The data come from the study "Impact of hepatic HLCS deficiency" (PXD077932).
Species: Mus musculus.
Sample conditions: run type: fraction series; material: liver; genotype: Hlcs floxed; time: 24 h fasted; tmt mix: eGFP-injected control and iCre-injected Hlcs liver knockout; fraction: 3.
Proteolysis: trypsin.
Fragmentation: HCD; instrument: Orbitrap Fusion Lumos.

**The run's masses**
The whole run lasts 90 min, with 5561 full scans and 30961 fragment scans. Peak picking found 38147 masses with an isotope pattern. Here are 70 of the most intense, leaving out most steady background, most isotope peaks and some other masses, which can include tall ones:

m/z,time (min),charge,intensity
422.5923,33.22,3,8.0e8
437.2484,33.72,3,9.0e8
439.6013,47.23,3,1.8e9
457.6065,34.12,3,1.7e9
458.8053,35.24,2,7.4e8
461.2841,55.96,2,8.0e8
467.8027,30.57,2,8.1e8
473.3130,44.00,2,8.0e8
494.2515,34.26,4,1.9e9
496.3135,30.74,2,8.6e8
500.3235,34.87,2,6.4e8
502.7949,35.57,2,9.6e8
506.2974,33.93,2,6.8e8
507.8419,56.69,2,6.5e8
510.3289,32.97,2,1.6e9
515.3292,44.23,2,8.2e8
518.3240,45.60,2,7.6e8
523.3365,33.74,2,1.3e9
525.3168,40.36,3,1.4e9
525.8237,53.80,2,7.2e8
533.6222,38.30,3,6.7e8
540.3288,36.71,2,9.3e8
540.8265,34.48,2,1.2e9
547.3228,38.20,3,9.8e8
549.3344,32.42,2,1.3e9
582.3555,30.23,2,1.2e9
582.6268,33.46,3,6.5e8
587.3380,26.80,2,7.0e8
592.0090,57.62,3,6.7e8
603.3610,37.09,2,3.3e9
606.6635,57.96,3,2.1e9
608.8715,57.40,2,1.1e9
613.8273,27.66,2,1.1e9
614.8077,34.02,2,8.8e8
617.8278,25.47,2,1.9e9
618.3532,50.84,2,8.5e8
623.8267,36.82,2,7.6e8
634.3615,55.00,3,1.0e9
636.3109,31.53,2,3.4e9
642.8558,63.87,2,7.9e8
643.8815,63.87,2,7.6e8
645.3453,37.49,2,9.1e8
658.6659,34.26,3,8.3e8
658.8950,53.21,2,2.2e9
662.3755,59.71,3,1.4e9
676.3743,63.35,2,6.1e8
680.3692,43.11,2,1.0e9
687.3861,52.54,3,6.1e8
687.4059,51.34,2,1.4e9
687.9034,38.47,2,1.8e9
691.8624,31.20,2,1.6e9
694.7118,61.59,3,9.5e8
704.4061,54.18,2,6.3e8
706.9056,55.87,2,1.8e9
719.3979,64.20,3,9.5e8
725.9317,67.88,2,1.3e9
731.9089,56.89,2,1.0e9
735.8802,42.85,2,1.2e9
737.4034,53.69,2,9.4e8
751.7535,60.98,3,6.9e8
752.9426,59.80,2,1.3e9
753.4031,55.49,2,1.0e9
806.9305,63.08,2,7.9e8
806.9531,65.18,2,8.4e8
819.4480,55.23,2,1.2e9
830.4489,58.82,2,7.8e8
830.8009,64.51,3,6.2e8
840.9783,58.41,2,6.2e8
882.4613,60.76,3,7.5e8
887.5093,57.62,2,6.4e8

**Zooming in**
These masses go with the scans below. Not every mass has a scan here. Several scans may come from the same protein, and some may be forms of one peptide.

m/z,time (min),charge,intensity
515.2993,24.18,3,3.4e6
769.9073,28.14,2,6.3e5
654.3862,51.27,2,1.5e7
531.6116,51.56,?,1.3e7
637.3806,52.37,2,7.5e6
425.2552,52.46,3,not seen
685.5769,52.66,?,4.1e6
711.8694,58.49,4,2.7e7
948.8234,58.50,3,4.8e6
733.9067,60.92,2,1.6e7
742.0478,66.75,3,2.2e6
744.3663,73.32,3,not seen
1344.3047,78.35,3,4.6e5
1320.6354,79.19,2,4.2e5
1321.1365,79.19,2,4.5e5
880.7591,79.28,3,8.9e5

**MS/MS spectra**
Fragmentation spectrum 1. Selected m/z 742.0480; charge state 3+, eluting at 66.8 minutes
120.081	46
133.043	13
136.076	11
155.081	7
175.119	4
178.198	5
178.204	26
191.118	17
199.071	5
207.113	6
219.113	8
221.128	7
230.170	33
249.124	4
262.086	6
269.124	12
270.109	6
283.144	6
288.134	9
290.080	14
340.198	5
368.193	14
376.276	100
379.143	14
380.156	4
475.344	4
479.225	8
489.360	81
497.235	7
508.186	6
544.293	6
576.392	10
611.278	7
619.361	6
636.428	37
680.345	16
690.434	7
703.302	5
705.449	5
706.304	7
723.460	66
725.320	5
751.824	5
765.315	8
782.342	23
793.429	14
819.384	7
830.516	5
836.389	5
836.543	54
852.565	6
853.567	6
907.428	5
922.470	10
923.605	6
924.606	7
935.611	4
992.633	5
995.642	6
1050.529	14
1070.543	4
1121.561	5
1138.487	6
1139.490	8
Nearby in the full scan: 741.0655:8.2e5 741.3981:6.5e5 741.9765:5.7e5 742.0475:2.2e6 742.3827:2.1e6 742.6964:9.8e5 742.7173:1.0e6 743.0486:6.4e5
Ion assignments:
y1 +K[+229.1629]	376.276
y2 +I	489.360
y3 +F	636.428
y4 +S	723.460
y5 +L	836.543
y6 +V	935.611
y7 +G	992.633
b2 +AF	219.113
b3 +C[+57.0215]	379.143
b4 +E	508.186
y4-H2O	705.449
a2	191.118
int. PG	155.081
int. C[+57.0215]E-CO	262.086
int. PGN	269.124
int. C[+57.0215]E	290.080
int. PGNV	368.193
int. PGNVE	497.235
int. PGNVEN	611.278
F immonium	120.081
C(cam) immonium	133.043
intact tag	230.170
What it could be:
1. AFC[+57.0215]EPGNVENNGVLSFIK[+229.1629] | 99%
Protein: Tyrosine--tRNA ligase, cytoplasmic (Yars1, Q91WQ3)

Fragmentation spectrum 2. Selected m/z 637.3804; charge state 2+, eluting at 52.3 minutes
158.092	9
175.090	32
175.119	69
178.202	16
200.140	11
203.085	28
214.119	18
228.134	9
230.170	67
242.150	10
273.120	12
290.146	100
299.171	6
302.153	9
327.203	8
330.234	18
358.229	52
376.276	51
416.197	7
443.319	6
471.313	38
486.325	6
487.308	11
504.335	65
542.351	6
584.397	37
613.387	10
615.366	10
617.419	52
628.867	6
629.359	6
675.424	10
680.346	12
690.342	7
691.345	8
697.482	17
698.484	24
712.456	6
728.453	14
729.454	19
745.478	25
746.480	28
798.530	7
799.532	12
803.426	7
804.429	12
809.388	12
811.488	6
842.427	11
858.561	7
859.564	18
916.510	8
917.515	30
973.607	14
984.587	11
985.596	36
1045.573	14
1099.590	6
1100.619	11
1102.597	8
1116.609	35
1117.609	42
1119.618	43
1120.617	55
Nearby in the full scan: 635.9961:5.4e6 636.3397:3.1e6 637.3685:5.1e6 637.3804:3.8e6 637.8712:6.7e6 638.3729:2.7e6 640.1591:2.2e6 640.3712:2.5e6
Ion assignments:
y1 +K[+229.1629]	376.276
y2 +Q	504.335
y3 +I	617.419
y4 +Q	745.478
y5 +L	858.561
b2 +AM	203.085
b3 +V	302.153
b4 +N	416.197
y2-H2O	486.325
y2-NH3	487.308
y4-NH3	728.453
a2	175.090
parent-NH3 2+	628.867
int. VNL	327.203
intact tag	230.170
What it could be:
1. AMVNLQIQK[+229.1629] | 99%
Protein: CDGSH iron-sulfur domain-containing protein 1 (Cisd1, Q91WS0)

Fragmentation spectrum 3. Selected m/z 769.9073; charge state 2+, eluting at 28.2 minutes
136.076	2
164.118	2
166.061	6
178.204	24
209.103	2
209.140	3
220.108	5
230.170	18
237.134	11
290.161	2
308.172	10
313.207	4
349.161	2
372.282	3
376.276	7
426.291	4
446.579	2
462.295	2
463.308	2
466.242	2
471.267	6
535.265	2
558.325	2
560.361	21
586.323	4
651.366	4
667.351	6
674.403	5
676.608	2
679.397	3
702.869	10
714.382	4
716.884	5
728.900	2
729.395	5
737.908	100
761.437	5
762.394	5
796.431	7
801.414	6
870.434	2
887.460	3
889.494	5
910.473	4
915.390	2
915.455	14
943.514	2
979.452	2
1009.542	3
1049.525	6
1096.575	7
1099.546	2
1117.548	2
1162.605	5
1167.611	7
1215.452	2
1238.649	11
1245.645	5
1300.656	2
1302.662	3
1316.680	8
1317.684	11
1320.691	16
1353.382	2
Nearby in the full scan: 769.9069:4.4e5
Ion assignments:
y1 +K[+229.1629]	376.276
y2 +S	463.308
y3 +P	560.361
y4 +N	674.403
y5 +S	761.437
y6 +Q	889.494
y7 +C[+57.0215]	1049.525
y8 +L	1162.605
b6	979.452
b2-CH4SO	426.291
b3-CH4SO	586.323
b4-CH4SO	714.382
b5-CH4SO	801.414
b6-CH4SO	915.455
b8-CH4SO	1099.546
a2	462.295
parent-CH4SO 2+	737.908
intact tag	230.170
What it could be:
1. [+229.1629]-M[+15.9949]LC[+57.0215]QSNPSK[+229.1629] | 90%
Protein: R86 (Serpinb9b, Q9DAV6)

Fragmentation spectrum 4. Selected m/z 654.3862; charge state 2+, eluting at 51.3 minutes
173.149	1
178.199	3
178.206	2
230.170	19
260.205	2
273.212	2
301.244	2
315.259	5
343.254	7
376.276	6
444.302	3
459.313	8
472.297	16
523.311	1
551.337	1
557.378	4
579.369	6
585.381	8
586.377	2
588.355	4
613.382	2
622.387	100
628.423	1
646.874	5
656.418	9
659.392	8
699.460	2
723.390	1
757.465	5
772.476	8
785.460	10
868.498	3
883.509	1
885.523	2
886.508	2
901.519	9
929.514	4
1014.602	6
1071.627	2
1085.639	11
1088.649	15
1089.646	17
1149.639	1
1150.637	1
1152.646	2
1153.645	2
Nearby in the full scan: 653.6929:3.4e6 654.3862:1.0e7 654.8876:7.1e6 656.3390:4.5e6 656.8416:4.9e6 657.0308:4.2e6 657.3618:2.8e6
Ion assignments:
y1 +K[+229.1629]	376.276
y2 +M[+15.9949]	523.311
y4 +AE	723.390
b1 +[+229.1629]-L	343.254
b2 +E	472.297
b3 +L	585.381
b4 +A	656.418
b5 +E	785.460
y2-CH4SO	459.313
y3-CH4SO	588.355
y4-CH4SO	659.392
y5-CH4SO	772.476
y6-CH4SO	901.519
b6-CH4SO	868.498
a1	315.259
a2	444.302
a4	628.423
a5	757.465
parent-CH4SO 2+	622.387
intact tag	230.170
What it could be:
1. [+229.1629]-LELAEM[+15.9949]K[+229.1629] | 99%
Protein: c-Myc-binding protein (Mycbp, Q9EQS3)

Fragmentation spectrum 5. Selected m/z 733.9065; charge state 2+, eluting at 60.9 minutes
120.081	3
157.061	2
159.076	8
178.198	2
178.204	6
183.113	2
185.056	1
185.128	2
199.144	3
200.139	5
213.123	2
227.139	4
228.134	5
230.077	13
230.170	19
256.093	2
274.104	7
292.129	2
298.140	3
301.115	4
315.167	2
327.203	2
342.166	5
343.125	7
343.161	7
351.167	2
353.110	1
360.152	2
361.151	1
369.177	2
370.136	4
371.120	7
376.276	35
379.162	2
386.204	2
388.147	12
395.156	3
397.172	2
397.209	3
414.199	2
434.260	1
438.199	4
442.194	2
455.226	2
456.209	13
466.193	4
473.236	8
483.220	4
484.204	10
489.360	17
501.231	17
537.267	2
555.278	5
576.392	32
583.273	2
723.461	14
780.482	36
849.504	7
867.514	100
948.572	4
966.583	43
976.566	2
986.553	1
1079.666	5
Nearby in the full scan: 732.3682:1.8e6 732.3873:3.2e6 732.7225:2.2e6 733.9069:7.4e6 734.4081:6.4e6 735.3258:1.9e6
Ion assignments:
y1 +K[+229.1629]	376.276
y2 +L	489.360
y3 +S	576.392
y4 +F	723.461
y5 +G	780.482
y6 +S	867.514
y6 2+	434.260
y7 +V	966.583
y8 +L	1079.666
b2 +SA	159.076
b3 +D	274.104
b4 +N	388.147
b5 +L	501.231
y6-H2O	849.504
y7-H2O	948.572
b3-H2O	256.093
b4-H2O	370.136
b4-NH3	371.120
b5-H2O	483.220
b5-NH3	484.204
b6-NH3	583.273
a4	360.152
a5	473.236
int. NL-CO	200.139
int. NL	228.134
int. DN	230.077
int. SGF	292.129
int. ADN	301.115
int. NLV	327.203
int. DNL	343.161
int. SGFS	379.162
int. ADNL	414.199
F immonium	120.081
intact tag	230.170
What it could be:
1. SADNLVSGFSLK[+229.1629] | 99%
Protein: Plasma kallikrein (Klkb1, P26262)

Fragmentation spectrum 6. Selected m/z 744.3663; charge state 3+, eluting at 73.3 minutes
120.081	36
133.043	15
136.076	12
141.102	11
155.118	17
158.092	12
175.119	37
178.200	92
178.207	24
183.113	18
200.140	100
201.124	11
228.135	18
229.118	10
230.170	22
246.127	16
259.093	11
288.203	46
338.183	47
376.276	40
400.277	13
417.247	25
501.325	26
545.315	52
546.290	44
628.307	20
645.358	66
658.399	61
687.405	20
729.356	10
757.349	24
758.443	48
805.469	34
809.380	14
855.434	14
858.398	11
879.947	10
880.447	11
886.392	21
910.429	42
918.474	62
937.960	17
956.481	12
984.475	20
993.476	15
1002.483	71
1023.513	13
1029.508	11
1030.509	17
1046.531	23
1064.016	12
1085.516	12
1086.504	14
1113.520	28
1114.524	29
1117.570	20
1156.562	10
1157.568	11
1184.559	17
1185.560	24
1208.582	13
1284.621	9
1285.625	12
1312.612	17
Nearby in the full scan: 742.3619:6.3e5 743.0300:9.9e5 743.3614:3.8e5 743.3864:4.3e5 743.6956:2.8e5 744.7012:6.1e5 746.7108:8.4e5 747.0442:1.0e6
Ion assignments:
y1 +R	175.119
y2 +Y	338.183
y6	809.380
y7 +T	910.429
y8 +I	1023.513
b3 +[+229.1629]-SLD	545.315
b4 +L	658.399
b5 +F	805.469
b8 +NC[+57.0215]E	1208.582
y1-NH3	158.092
F immonium	120.081
C(cam) immonium	133.043
Y immonium	136.076
intact tag	230.170
What it could be:
1. [+229.1629]-SLDLFNC[+57.0215]EITNLEDYR | 99%
Protein: Acidic leucine-rich nuclear phosphoprotein 32 family member E (Anp32e, P97822)

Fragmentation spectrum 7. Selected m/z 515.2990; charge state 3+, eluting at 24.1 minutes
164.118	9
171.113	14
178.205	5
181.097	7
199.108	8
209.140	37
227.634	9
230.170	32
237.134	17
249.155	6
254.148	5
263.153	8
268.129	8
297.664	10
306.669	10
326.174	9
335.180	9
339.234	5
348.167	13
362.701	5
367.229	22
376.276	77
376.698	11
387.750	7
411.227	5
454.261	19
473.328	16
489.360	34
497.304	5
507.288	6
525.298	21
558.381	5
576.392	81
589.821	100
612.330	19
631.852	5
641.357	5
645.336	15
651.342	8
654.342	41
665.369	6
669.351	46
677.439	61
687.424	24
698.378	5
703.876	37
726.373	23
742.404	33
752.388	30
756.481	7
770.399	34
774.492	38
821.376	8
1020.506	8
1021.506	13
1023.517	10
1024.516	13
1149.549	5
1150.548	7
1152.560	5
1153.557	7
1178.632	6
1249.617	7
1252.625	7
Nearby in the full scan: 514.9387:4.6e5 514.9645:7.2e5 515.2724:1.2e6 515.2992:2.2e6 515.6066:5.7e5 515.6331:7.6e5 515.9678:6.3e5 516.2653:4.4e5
Ion assignments:
y1 +K[+229.1629]	376.276
y2 +I	489.360
y3 +S	576.392
y4 +T	677.439
y5 +P	774.492
y5 2+	387.750
b1 +[+229.1629]-H	367.229
b2 +S	454.261
b2 2+	227.634
b3 +A	525.298
b3 2+	263.153
b4 +S	612.330
b4 2+	306.669
b5 +G	669.351
b5 2+	335.180
b6 +T	770.399
y3-H2O	558.381
y5-H2O	756.481
b3-H2O	507.288
b3-H2O 2+	254.148
b4-H2O 2+	297.664
b5-H2O	651.342
b5-H2O 2+	326.174
b6-H2O	752.388
b6-H2O 2+	376.698
a1	339.234
a3	497.304
a5	641.357
a6	742.404
int. TP-CO	171.113
int. TP-H2O	181.097
int. TP	199.108
intact tag	230.170
What it could be:
1. [+229.1629]-HSASGTPTSIK[+229.1629] | 99%
Protein: Plasma kallikrein (Klkb1, P26262)

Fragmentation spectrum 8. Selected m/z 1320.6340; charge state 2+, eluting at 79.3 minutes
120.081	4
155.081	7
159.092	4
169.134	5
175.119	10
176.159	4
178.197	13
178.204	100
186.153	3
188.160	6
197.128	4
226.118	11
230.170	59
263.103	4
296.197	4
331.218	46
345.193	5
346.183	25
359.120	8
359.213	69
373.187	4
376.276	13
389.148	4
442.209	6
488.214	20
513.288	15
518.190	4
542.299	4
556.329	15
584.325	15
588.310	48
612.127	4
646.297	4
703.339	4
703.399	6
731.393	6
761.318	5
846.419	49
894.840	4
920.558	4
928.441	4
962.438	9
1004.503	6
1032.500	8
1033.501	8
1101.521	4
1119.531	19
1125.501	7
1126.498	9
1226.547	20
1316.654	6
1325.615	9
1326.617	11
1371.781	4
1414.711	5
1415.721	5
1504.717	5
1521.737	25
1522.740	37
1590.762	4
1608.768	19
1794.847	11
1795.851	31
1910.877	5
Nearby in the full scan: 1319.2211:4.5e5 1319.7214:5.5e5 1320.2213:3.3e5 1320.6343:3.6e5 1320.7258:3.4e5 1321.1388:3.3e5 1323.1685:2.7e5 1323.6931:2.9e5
Ion assignments:
y1 +R	175.119
y3 +GN	346.183
y5 +LE	588.310
y6 +D	703.339
y8 +VC[+57.0215]	962.438
y9 +Y	1125.501
y10 +T	1226.547
y11 +V	1325.615
y13 +PV	1521.737
y14 +S	1608.768
y15 +W	1794.847
b1 +[+229.1629]-E	359.213
b3 +PG	513.288
b4 +A	584.325
b5 +F	731.393
b6 +D	846.419
b7 +W	1032.500
b8 +S	1119.531
b11 +PVV	1414.711
y13-NH3	1504.717
y14-H2O	1590.762
b8-H2O	1101.521
a1	331.218
a4	556.329
a5	703.399
a7	1004.503
int. PG	155.081
int. PV-CO	169.134
int. PV	197.128
int. PGA	226.118
int. FD	263.103
int. PVV	296.197
int. PGAF	373.187
int. DWS	389.148
int. VC[+57.0215]DL	488.214
int. C[+57.0215]DLE	518.190
F immonium	120.081
W immonium	159.092
intact tag	230.170
b7 isotope	1033.501
y9 isotope	1126.498
y11 isotope	1326.617
b11 isotope	1415.721
y13 isotope	1522.740
What it could be:
1. [+229.1629]-EPGAFDWSPVVTYVC[+57.0215]DLEGNR | 99%
Protein: Nicotinamide N-methyltransferase (Nnmt, O55239)

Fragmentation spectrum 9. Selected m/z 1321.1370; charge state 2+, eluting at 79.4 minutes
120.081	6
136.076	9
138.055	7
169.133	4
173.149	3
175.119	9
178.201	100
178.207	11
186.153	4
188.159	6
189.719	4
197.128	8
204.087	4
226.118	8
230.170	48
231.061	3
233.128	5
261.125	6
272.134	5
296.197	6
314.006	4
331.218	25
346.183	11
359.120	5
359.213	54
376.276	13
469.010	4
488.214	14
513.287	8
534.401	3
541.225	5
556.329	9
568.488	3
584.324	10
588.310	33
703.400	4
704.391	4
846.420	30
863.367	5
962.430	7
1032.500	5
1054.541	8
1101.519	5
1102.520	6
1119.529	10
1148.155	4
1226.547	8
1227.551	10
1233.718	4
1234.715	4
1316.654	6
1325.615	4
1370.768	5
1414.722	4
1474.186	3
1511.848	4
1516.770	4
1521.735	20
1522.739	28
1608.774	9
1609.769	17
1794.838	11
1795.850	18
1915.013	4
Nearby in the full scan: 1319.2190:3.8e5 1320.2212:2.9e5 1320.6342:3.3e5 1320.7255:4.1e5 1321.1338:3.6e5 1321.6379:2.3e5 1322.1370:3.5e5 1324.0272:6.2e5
Ion assignments:
y1 +R	175.119
y3 +GN	346.183
y5 +LE	588.310
y7 +C[+57.0215]D	863.367
y8 +V	962.430
y10 +TY	1226.547
y11 +V	1325.615
y13 +PV	1521.735
y14 +S	1608.774
y15 +W	1794.838
b1 +[+229.1629]-E	359.213
b3 +PG	513.287
b4 +A	584.324
b6 +FD	846.420
b7 +W	1032.500
b8 +S	1119.529
b11 +PVV	1414.722
y2-NH3	272.134
b8-H2O	1101.519
a1	331.218
a4	556.329
int. PV-CO	169.133
int. PV	197.128
int. PGA	226.118
int. PVV	296.197
int. VC[+57.0215]DL	488.214
F immonium	120.081
Y immonium	136.076
intact tag	230.170
b8-H2O isotope	1102.520
y10 isotope	1227.551
y13 isotope	1522.739
y14 isotope	1609.769
y15 isotope	1795.850
What it could be:
1. [+229.1629]-EPGAFDWSPVVTYVC[+57.0215]DLEGNR isolated at M+1 | 99%
Protein: Nicotinamide N-methyltransferase (Nnmt, O55239)

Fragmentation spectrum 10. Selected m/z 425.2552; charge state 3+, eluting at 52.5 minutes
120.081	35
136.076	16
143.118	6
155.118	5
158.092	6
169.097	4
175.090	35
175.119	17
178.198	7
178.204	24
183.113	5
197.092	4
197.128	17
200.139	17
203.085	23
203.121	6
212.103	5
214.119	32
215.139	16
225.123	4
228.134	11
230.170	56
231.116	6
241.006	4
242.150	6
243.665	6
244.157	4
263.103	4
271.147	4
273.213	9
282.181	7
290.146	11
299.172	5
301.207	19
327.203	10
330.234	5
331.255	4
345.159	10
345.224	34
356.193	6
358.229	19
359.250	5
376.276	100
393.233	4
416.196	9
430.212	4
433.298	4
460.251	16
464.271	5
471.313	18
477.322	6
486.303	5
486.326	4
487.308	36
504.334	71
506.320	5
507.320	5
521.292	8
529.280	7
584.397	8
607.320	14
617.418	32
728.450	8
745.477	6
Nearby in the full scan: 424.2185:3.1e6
Same neutral mass as scan 2, at another charge and at about the same time. Shared peaks include that scan's b2, b4, y1, y2, y3 and y4.
Ion assignments:
y1 +K[+229.1629]	376.276
y2 +Q	504.334
y3 +I	617.418
y4 +Q	745.477
b2 +AM	203.085
b4 +VN	416.196
b5 +L	529.280
y1-NH3	359.250
y2-H2O	486.326
y2-NH3	487.308
y2-NH3 2+	244.157
y4-NH3	728.450
a2	175.090
int. VNL	327.203
int. MVN	345.159
int. NLQ	356.193
intact tag	230.170
What it could be:
1. AMVNLQIQK[+229.1629] | 99%
Protein: CDGSH iron-sulfur domain-containing protein 1 (Cisd1, Q91WS0)

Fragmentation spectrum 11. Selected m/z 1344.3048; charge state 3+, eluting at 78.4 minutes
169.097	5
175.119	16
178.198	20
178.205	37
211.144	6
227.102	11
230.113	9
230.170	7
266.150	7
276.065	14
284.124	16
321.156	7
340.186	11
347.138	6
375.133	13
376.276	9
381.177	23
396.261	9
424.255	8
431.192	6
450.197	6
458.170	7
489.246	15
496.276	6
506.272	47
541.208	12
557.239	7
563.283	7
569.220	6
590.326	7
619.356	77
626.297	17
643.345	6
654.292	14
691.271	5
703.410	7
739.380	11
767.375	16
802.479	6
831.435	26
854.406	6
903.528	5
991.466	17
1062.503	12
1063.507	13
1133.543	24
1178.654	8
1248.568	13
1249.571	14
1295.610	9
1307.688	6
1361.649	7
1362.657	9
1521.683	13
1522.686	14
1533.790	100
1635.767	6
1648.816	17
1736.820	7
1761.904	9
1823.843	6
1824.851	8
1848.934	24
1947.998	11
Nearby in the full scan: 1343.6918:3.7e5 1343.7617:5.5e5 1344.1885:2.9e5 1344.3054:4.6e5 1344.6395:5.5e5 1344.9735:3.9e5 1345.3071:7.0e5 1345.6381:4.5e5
Ion assignments:
y1 +R	175.119
y4 +PAY	506.272
y5 +L	619.356
y7 +PD	831.435
y8 +C[+57.0215]	991.466
y9 +A	1062.503
y10 +A	1133.543
y11 +D	1248.568
y12 +L	1361.649
y13 +C[+57.0215]	1521.683
b2 +C[+57.0215]D	276.065
b3 +V	375.133
b6 +TQS	691.271
y2-NH3	321.156
y4-NH3	489.246
b4-H2O	458.170
a3	347.138
int. PPA	266.150
int. PAD	284.124
int. PPAD	381.177
int. PLGGV	424.255
int. PPADC[+57.0215]	541.208
int. PADC[+57.0215]L	557.239
int. PPADC[+57.0215]L	654.292
y9 isotope	1063.507
y11 isotope	1249.571
y12 isotope	1362.657
y13 isotope	1522.686
What it could be:
1. C[+57.0215]DVTQSQPLGGVSLPPADC[+57.0215]LLSTLC[+57.0215]LDAAC[+57.0215]PDLPAYR | 90%
Protein: Nicotinamide N-methyltransferase (Nnmt, O55239)

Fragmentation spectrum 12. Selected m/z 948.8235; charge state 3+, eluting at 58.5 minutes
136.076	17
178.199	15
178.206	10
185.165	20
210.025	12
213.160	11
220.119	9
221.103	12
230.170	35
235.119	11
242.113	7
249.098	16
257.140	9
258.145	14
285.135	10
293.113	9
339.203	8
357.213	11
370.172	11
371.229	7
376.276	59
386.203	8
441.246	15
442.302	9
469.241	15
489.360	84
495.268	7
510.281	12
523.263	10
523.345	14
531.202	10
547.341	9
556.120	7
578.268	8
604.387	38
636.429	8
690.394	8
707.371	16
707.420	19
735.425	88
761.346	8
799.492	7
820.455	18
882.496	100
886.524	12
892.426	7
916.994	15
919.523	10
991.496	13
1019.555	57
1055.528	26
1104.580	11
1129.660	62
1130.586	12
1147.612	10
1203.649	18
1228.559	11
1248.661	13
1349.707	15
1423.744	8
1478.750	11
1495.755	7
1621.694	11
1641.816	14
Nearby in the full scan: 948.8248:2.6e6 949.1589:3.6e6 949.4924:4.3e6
Ion assignments:
y1 +K[+229.1629]	376.276
y2 +I	489.360
y3 +D	604.387
y5 +FM	882.496
y6 +H	1019.555
y6 2+	510.281
y7 +Q	1147.612
y8 +T	1248.661
y9 +T	1349.707
y10 +E	1478.750
y11 +Y	1641.816
b2 +LV	213.160
b4 +SG	357.213
b12	1104.580
b13 +V	1203.649
b15 +YE	1495.755
b20 2+	1055.528
y7-NH3	1130.586
b4-H2O	339.203
a2	185.165
int. HP	235.119
int. PGS	242.113
int. HF-CO	257.140
int. SGI	258.145
int. HF	285.135
int. YE	293.113
int. PGSAG	370.172
int. SGIQ	386.203
int. PGSAGV	469.241
int. HFMD	531.202
Y immonium	136.076
intact tag	230.170
What it could be:
1. LVSGIQHPGSAGVYETTQHFMDIK[+229.1629] | 99%
Protein: Protein ERGIC-53 (Lman1, Q9D0F3)

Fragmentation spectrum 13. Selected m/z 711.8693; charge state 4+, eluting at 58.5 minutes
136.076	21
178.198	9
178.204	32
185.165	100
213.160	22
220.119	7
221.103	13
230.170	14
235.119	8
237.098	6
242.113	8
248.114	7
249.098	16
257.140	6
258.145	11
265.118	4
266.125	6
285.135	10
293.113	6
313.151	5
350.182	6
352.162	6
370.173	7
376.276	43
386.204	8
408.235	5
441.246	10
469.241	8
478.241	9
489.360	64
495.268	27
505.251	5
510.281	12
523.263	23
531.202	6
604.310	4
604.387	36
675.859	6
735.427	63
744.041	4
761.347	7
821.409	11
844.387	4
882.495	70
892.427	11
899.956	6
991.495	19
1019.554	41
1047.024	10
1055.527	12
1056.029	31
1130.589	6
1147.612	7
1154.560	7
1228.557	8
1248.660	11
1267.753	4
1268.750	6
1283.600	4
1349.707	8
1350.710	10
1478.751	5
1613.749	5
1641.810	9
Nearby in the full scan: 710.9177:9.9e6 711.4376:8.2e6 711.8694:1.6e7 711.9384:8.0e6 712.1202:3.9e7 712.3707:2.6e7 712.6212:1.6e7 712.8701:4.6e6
The same neutral mass as scan 12, at another charge and at about the same time. Recurring here: scan 12's y5, y6, y6 2+, y7, y8, y9, y10 and y11.
Ion assignments:
y1 +K[+229.1629]	376.276
y2 +I	489.360
y3 +D	604.387
y5 +FM	882.495
y6 +H	1019.554
y6 2+	510.281
y7 +Q	1147.612
y8 +T	1248.660
y9 +T	1349.707
y10 +E	1478.751
y11 +Y	1641.810
y11 2+	821.409
b2 +LV	213.160
b20 2+	1055.527
y7-NH3	1130.589
a2	185.165
int. HP	235.119
int. PGS	242.113
int. HF-CO	257.140
int. SGI	258.145
int. YE-CO	265.118
int. QH	266.125
int. HF	285.135
int. YE	293.113
int. PGSA	313.151
int. PGSAG	370.173
int. SGIQ	386.204
int. PGSAGV	469.241
int. HFMD	531.202
Y immonium	136.076
intact tag	230.170
y9 isotope	1350.710
What it could be:
1. LVSGIQHPGSAGVYETTQHFMDIK[+229.1629] | 99%
Protein: Protein ERGIC-53 (Lman1, Q9D0F3)

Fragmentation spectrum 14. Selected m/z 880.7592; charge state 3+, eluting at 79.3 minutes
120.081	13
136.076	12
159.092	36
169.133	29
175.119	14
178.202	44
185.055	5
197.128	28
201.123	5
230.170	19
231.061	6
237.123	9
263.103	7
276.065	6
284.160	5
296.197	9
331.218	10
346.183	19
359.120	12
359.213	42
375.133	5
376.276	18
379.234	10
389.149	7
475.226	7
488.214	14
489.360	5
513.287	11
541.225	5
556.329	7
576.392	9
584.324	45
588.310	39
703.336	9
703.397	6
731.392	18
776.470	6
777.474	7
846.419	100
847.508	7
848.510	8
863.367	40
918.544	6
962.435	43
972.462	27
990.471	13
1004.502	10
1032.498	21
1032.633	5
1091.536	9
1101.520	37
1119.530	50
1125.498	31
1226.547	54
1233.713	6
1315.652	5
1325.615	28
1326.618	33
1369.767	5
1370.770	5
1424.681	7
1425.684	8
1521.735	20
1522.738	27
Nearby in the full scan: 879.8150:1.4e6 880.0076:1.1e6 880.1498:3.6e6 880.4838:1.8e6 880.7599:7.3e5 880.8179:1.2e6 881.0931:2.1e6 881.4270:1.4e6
Same neutral mass as scan 8, at another charge and at about the same time. The peaks in common include scan 8's y3, y5, y6, y8, y9, y10, y11 and y13.
Ion assignments:
y1 +R	175.119
y3 +GN	346.183
y4 +E	475.226
y5 +L	588.310
y6 +D	703.336
y7 +C[+57.0215]	863.367
y8 +V	962.435
y9 +Y	1125.498
y10 +T	1226.547
y11 +V	1325.615
y12 +V	1424.681
y13 +P	1521.735
b1 +[+229.1629]-E	359.213
b3 +PG	513.287
b4 +A	584.324
b5 +F	731.392
b6 +D	846.419
b7 +W	1032.498
b8 +S	1119.530
b10 +PV	1315.652
b8-H2O	1101.520
a1	331.218
a4	556.329
a5	703.397
a7	1004.502
a8	1091.536
int. PV-CO	169.133
int. PV	197.128
int. VT	201.123
int. FD	263.103
int. C[+57.0215]D	276.065
int. SPV	284.160
int. PVV	296.197
int. VC[+57.0215]D	375.133
int. C[+57.0215]DL	389.149
int. VC[+57.0215]DL	488.214
F immonium	120.081
Y immonium	136.076
W immonium	159.092
intact tag	230.170
y11 isotope	1326.618
y12 isotope	1425.684
y13 isotope	1522.738
What it could be:
1. [+229.1629]-EPGAFDWSPVVTYVC[+57.0215]DLEGNR | 99%
Protein: Nicotinamide N-methyltransferase (Nnmt, O55239)

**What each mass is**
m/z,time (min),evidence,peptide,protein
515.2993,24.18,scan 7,[+229.1629]-HSASGTPTSIK[+229.1629],Klkb1
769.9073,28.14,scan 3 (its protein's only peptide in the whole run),[+229.1629]-M[+15.9949]LC[+57.0215]QSNPSK[+229.1629],Serpinb9b (rests on one peptide)
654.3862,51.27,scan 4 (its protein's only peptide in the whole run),[+229.1629]-LELAEM[+15.9949]K[+229.1629],Mycbp (rests on one peptide)
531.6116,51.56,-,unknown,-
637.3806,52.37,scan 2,AMVNLQIQK[+229.1629],Cisd1
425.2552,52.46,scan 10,AMVNLQIQK[+229.1629],Cisd1
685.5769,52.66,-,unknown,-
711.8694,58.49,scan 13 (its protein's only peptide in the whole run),LVSGIQHPGSAGVYETTQHFMDIK[+229.1629],Lman1 (rests on one peptide)
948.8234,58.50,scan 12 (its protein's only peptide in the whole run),LVSGIQHPGSAGVYETTQHFMDIK[+229.1629],Lman1 (rests on one peptide)
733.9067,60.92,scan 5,SADNLVSGFSLK[+229.1629],Klkb1
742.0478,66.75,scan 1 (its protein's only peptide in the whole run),AFC[+57.0215]EPGNVENNGVLSFIK[+229.1629],Yars1 (rests on one peptide)
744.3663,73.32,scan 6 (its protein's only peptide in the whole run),[+229.1629]-SLDLFNC[+57.0215]EITNLEDYR,Anp32e (rests on one peptide)
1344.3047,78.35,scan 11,C[+57.0215]DVTQSQPLGGVSLPPADC[+57.0215]LLSTLC[+57.0215]LDAAC[+57.0215]PDLPAYR,Nnmt
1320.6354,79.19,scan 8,[+229.1629]-EPGAFDWSPVVTYVC[+57.0215]DLEGNR,Nnmt
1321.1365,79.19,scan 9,[+229.1629]-EPGAFDWSPVVTYVC[+57.0215]DLEGNR isolated at M+1,Nnmt
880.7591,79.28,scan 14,[+229.1629]-EPGAFDWSPVVTYVC[+57.0215]DLEGNR,Nnmt

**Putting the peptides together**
- Scans 5 and 7: 2 peptides of Plasma kallikrein (Klkb1, P26262). These scans cover residues 170-192 of its 638 residues.
- Scans 8, 9, 11 and 14: 2 peptides of Nicotinamide N-methyltransferase (Nnmt, O55239). These scans cover residues 101-121 and 141-177 of its 264 residues.